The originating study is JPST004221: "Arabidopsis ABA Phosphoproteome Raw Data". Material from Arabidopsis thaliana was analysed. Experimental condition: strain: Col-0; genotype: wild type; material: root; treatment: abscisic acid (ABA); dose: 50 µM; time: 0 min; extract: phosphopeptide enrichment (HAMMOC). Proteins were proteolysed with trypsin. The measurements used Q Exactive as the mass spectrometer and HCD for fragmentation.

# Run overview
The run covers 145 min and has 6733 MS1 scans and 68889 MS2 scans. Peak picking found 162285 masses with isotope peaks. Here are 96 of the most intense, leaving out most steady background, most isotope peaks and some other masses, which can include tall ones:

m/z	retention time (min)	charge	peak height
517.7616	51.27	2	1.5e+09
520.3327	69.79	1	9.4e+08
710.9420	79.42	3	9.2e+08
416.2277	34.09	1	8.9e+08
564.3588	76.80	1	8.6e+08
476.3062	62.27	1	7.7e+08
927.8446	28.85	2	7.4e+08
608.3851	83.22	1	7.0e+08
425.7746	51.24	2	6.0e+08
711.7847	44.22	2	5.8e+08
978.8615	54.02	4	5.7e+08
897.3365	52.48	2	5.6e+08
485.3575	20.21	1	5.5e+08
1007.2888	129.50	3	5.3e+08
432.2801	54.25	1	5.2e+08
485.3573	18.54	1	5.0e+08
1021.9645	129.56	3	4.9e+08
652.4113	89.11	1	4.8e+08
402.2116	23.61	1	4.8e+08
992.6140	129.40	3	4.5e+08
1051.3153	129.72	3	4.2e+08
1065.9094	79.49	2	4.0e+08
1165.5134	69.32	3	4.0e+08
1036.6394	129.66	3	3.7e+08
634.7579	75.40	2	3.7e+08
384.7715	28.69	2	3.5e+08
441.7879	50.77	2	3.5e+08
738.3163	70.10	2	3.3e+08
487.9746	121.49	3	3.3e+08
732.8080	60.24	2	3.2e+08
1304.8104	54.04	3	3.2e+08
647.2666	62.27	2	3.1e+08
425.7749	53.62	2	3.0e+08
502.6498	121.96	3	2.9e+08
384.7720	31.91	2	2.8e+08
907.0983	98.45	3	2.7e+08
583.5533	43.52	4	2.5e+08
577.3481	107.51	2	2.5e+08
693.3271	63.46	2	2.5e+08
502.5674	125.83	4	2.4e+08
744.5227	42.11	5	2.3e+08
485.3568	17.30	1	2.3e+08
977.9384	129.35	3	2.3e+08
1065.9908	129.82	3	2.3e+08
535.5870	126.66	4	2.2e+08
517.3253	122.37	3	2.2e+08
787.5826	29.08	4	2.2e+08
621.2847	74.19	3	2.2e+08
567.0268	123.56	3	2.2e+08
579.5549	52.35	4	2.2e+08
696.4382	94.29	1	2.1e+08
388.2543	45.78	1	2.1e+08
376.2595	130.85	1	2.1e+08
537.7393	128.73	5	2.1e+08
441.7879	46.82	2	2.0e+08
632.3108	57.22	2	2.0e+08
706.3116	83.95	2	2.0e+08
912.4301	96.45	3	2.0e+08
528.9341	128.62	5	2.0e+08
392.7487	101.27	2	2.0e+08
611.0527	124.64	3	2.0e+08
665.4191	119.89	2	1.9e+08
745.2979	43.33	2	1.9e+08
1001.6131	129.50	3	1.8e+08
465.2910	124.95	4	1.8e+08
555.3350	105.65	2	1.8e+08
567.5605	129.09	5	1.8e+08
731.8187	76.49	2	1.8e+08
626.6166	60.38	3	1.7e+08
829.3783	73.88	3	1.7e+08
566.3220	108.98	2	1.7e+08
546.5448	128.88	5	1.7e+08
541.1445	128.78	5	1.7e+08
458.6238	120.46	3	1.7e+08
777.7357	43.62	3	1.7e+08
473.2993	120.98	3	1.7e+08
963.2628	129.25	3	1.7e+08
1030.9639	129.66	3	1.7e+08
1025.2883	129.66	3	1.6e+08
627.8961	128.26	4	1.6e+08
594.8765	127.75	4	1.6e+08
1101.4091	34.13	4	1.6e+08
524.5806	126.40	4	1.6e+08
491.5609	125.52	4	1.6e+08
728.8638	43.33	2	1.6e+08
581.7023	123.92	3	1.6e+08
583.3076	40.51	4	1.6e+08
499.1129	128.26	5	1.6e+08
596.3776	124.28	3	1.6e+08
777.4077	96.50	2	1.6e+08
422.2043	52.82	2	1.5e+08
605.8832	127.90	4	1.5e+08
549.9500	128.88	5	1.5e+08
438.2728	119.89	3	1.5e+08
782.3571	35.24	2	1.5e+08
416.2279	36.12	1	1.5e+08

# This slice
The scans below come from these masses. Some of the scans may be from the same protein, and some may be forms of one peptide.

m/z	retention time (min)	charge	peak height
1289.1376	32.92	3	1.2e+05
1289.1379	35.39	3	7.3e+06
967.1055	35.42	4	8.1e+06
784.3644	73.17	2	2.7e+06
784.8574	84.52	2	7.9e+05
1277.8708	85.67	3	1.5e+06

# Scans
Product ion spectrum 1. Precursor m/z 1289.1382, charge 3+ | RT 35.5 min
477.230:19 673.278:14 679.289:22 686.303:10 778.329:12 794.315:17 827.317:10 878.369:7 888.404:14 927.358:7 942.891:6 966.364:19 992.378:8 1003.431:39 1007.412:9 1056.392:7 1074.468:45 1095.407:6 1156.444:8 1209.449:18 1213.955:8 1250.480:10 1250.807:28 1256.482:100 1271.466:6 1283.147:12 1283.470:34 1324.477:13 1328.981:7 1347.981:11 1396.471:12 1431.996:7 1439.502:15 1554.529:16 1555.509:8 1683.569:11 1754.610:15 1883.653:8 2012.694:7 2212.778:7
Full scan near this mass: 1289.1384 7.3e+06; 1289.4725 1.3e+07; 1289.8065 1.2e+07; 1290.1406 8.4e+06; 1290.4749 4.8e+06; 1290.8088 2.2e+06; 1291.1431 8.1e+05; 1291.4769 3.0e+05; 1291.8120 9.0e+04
Annotated peaks: y4 = 477.230; b5 = 673.278; y6 = 679.289; b12 2+ = 686.303; b14-H3PO4 2+ = 778.329; y7 = 794.315; b14 2+ = 827.317; b16-H3PO4 2+ = 878.369; b7 = 888.404; b16 2+ = 927.358; b17-H3PO4 2+ = 942.891; y9 = 966.364; b8 = 1003.431; b18-H3PO4 2+ = 1007.412; b18 2+ = 1056.392; b9 = 1074.468; y10 = 1095.407; b20 2+ = 1156.444; y11 = 1209.449; b21 2+ = 1213.955; p-H3PO4 3+ = 1256.482; b22 2+ = 1271.466; p-NH3 3+ = 1283.470; y12 = 1324.477; b23 2+ = 1328.981; y25 2+ = 1396.471; y26 2+ = 1431.996; y13 = 1439.502; y14 = 1554.529; y15 = 1683.569; y16 = 1754.610; y17 = 1883.653; y18 = 2012.694; y20 = 2212.778
Peptide call: REEEESKDAPAES(+79.97)DAEEEAEDDDNEGDDSDNESK, 99%
From: Calreticulin-1 (CRT1, O04151)

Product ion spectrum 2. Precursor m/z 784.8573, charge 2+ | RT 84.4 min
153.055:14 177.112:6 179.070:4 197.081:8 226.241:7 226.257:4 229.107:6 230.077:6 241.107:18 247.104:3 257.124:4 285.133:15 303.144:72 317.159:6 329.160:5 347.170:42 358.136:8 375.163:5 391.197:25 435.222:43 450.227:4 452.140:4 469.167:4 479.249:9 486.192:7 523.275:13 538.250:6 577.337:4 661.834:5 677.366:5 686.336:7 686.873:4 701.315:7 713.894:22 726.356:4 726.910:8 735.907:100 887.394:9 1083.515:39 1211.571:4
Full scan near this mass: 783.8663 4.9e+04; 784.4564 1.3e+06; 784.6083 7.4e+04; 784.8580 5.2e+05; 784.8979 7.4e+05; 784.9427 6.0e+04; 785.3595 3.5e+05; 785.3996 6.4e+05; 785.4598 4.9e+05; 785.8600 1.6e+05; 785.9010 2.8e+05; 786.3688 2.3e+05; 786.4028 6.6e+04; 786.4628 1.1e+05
Annotated peaks: b2 = 230.077; b3 = 358.136; b4-NH3 = 469.167; b4 = 486.192; y4 = 538.250; y5 = 701.315; y6 = 887.394; y8 = 1083.515; y9 = 1211.571
Peptide call: NN(+0.98)QQPVWYFEDK, 80%; or N(+0.98)NQQPVWYFEDK, 15%
Same sequence; the site is what is uncertain.
From: Beta-adaptin-like protein C (BETAC-AD, O81742)

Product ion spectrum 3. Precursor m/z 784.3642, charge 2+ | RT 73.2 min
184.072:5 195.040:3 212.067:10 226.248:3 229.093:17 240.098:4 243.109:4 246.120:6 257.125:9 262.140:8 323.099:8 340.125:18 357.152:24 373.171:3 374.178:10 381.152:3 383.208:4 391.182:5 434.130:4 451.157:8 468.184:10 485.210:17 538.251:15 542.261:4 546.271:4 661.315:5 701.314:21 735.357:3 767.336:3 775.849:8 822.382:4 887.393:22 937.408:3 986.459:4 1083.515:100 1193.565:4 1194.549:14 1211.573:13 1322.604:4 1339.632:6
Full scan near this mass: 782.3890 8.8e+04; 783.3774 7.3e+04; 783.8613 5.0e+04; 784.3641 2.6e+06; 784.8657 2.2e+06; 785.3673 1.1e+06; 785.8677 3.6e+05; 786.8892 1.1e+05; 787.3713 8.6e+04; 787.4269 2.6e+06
Annotated peaks: b2-NH3 = 212.067; b2 = 229.093; internal NQ = 243.109; internal QQ = 257.125; y2 = 262.140; b3-NH3 = 340.125; b3 = 357.152; y3-H2O = 373.171; internal PVW = 383.208; y3 = 391.182; b4-NH3 = 468.184; b4 = 485.210; y4 = 538.251; y8 2+ = 542.261; internal PVWY = 546.271; y10-H2O 2+ = 661.315; y5 = 701.314; p-NH3 2+ = 775.849; internal PVWYFE = 822.382; y6 = 887.393; y7 = 986.459; y8 = 1083.515; y9-H2O = 1193.565; y9-NH3 = 1194.549; y9 = 1211.573; y10-NH3 = 1322.604; y10 = 1339.632
Peptide call: NNQQPVWYFEDK, 99%
From: Beta-adaptin-like protein C (BETAC-AD, O81742)

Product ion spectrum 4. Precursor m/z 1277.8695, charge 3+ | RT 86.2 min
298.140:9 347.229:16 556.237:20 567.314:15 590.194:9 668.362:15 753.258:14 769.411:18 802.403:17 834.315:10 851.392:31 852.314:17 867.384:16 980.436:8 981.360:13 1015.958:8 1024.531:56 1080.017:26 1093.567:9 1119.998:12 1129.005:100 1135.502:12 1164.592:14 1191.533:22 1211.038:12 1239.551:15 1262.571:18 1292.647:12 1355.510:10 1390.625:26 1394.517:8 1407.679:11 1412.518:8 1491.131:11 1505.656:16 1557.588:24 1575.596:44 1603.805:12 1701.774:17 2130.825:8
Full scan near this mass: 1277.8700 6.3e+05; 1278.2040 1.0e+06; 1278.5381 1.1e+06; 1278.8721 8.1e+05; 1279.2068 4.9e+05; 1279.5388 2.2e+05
Annotated peaks: internal PEA = 298.140; y3 = 347.229; internal PEASGN = 556.237; y5 = 567.314; b5 = 590.194; y6 = 668.362; b6 = 753.258; y7 = 769.411; y17-H3PO4 2+ = 802.403; b7-H2O = 834.315; y17 2+ = 851.392; y20 2+ = 980.436; b8 = 981.360; y21 2+ = 1015.958; y10 = 1024.531; y23-H3PO4 2+ = 1080.017; y23-H2O 2+ = 1119.998; y23 2+ = 1129.005; y12-H3PO4 = 1164.592; y11 = 1191.533; y12 = 1262.571; y14-H3PO4 = 1292.647; b12 = 1355.510; y14 = 1390.625; b13-H2O = 1394.517; y15-H3PO4 = 1407.679; y15 = 1505.656; b14-H2O = 1557.588; b14 = 1575.596; y17-H3PO4 = 1603.805; y17 = 1701.774; b20 = 2130.825
Peptide call: TEDEDYVEGSETGYPEASGNPVDGAAS(+79.97)PSATTGYVTK, 99%
From: Beta-adaptin-like protein C (BETAC-AD, O81742)

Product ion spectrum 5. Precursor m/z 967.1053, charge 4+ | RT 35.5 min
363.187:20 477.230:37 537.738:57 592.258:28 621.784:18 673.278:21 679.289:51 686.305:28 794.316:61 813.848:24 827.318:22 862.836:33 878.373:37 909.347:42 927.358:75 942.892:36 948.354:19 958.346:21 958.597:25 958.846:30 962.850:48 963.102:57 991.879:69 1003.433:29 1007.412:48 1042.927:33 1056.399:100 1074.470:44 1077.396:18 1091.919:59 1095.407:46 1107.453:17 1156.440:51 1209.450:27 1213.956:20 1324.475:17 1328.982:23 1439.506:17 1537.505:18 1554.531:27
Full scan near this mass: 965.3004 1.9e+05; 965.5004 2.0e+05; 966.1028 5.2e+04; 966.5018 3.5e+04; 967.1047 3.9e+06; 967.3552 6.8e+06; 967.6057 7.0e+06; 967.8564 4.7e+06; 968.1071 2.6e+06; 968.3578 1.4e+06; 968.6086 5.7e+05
Same neutral mass as scan 1, in a different charge state and at about the same time. Shared peaks include scan 1's y4, y6, y7, y10, y11, y12, y13 and y14.
Annotated peaks: y3 = 363.187; y4 = 477.230; b9 2+ = 537.738; y5 = 592.258; b11 2+ = 621.784; b5 = 673.278; y6 = 679.289; b12 2+ = 686.305; y7 = 794.316; b15-H3PO4 2+ = 813.848; b14 2+ = 827.318; b15 2+ = 862.836; b16-H3PO4 2+ = 878.373; y8 = 909.347; b16 2+ = 927.358; b17-H3PO4 2+ = 942.892; y9-H2O = 948.354; p-NH3 4+ = 962.850; p-NH3 4+ iso1 = 963.102; b17 2+ = 991.879; b8 = 1003.433; b18-H3PO4 2+ = 1007.412; b19-H3PO4 2+ = 1042.927; b18 2+ = 1056.399; b9 = 1074.470; y10-H2O = 1077.396; b19 2+ = 1091.919; y10 = 1095.407; b20-H3PO4 2+ = 1107.453; b20 2+ = 1156.440; y11 = 1209.450; b21 2+ = 1213.956; y12 = 1324.475; b23 2+ = 1328.982; y13 = 1439.506; y14-NH3 = 1537.505; y14 = 1554.531
Peptide call: REEEESKDAPAES(+79.97)DAEEEAEDDDNEGDDSDNESK, 99%
From: Calreticulin-1 (CRT1, O04151)

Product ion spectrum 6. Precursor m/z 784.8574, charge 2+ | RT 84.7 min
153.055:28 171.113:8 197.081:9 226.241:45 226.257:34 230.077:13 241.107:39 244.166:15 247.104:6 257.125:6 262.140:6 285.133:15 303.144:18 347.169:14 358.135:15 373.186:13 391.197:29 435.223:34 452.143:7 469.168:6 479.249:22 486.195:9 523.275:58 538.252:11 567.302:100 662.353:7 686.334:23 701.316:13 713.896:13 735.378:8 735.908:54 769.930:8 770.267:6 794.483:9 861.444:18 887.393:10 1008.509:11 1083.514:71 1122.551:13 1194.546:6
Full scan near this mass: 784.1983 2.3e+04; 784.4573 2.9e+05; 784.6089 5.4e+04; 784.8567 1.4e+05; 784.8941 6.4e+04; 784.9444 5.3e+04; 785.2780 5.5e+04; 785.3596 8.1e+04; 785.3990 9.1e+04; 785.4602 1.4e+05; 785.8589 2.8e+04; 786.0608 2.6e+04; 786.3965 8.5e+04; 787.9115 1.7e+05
Compared with scan 3, this peptide measures about 0.99 Da heavier. Recurring here: scan 3's y2, y4, y5, y6 and y8. Shifted by that mass: that scan's b2 to 230.077, b3 to 358.135, b4 to 486.195.
Annotated peaks: b2 = 230.077; y2 = 262.140; b3 = 358.135; b4-NH3 = 469.168; b4 = 486.195; y4 = 538.252; y5 = 701.316; y6 = 887.393; y8 = 1083.514; y9-NH3 = 1194.546
Peptide call: NN(+0.98)QQPVWYFEDK, 70%; or N(+0.98)NQQPVWYFEDK, 25%
Same sequence; the site is what is uncertain.
From: Beta-adaptin-like protein C (BETAC-AD, O81742)

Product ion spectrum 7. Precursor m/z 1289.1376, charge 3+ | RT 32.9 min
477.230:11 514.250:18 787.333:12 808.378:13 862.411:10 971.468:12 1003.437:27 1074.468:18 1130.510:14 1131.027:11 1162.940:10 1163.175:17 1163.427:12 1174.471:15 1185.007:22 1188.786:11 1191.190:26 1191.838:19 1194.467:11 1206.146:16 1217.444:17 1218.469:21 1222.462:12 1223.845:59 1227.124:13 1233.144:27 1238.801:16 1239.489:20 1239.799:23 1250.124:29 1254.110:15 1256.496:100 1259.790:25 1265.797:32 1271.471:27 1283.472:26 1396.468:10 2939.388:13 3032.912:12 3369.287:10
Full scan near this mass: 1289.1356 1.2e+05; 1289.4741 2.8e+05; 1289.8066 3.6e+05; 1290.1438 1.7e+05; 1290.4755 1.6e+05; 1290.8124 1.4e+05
Annotated peaks: y4 = 477.230; b14 2+ = 787.333; b8 = 1003.437; b9 = 1074.468; y25 2+ = 1396.468
Peptide call: REEEESKDAPAESDAEEEAEDDDNEGDDS(+79.97)DNESK, 40%; or REEEESKDAPAES(+79.97)DAEEEAEDDDNEGDDSDNESK, 15%
Same sequence; the site is what is uncertain.
From: Calreticulin-1 (CRT1, O04151), if the peptide is right

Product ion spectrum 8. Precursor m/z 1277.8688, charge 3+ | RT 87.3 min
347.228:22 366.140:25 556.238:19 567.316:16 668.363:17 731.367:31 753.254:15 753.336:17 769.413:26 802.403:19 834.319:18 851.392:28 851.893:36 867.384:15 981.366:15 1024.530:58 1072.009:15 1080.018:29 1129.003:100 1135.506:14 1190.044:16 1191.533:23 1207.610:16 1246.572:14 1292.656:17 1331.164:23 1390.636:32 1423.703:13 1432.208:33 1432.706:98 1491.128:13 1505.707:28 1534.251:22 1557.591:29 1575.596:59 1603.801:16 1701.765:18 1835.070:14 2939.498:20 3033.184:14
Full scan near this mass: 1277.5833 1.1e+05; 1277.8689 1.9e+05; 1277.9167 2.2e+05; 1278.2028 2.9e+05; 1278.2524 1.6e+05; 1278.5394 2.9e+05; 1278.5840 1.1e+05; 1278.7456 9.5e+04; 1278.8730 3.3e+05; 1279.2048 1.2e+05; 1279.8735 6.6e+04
Same precursor as scan 4. Shared peaks include that scan's y6, y7, y10, y11, y14, y17, y17 2+ and y23 2+.
Annotated peaks: y3 = 347.228; internal PEASGN = 556.238; y5 = 567.316; y6 = 668.363; b6 = 753.254; y15 2+ = 753.336; y7 = 769.413; y17-H3PO4 2+ = 802.403; b7-H2O = 834.319; y17 2+ = 851.392; y17 2+ iso1 = 851.893; b8 = 981.366; y10 = 1024.530; y23-H3PO4 2+ = 1080.018; y23 2+ = 1129.003; y25-H3PO4 2+ = 1190.044; y11 = 1191.533; y14-H3PO4 = 1292.656; y14 = 1390.636; b14-H2O = 1557.591; b14 = 1575.596; y17-H3PO4 = 1603.801; y17 = 1701.765
Peptide call: TEDEDYVEGSETGYPEASGNPVDGAAS(+79.97)PSATTGYVTK, 90%
From: Beta-adaptin-like protein C (BETAC-AD, O81742)

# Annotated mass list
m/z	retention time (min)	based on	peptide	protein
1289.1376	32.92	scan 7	REEEESKDAPAESDAEEEAEDDDNEGDDS(+79.97)DNESK (only a guess)	CRT1, if the peptide is right
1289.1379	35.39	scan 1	REEEESKDAPAES(+79.97)DAEEEAEDDDNEGDDSDNESK	CRT1
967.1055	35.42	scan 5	REEEESKDAPAES(+79.97)DAEEEAEDDDNEGDDSDNESK	CRT1
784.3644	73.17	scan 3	NNQQPVWYFEDK	BETAC-AD
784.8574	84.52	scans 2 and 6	NN(+0.98)QQPVWYFEDK (site uncertain)	BETAC-AD
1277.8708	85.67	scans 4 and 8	TEDEDYVEGSETGYPEASGNPVDGAAS(+79.97)PSATTGYVTK	BETAC-AD

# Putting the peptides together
- Scans 2, 3, 4, 6 and 8: 2 peptides of Beta-adaptin-like protein C (BETAC-AD, O81742). These scans cover residues 593-629 and 763-774 of its 893 residues.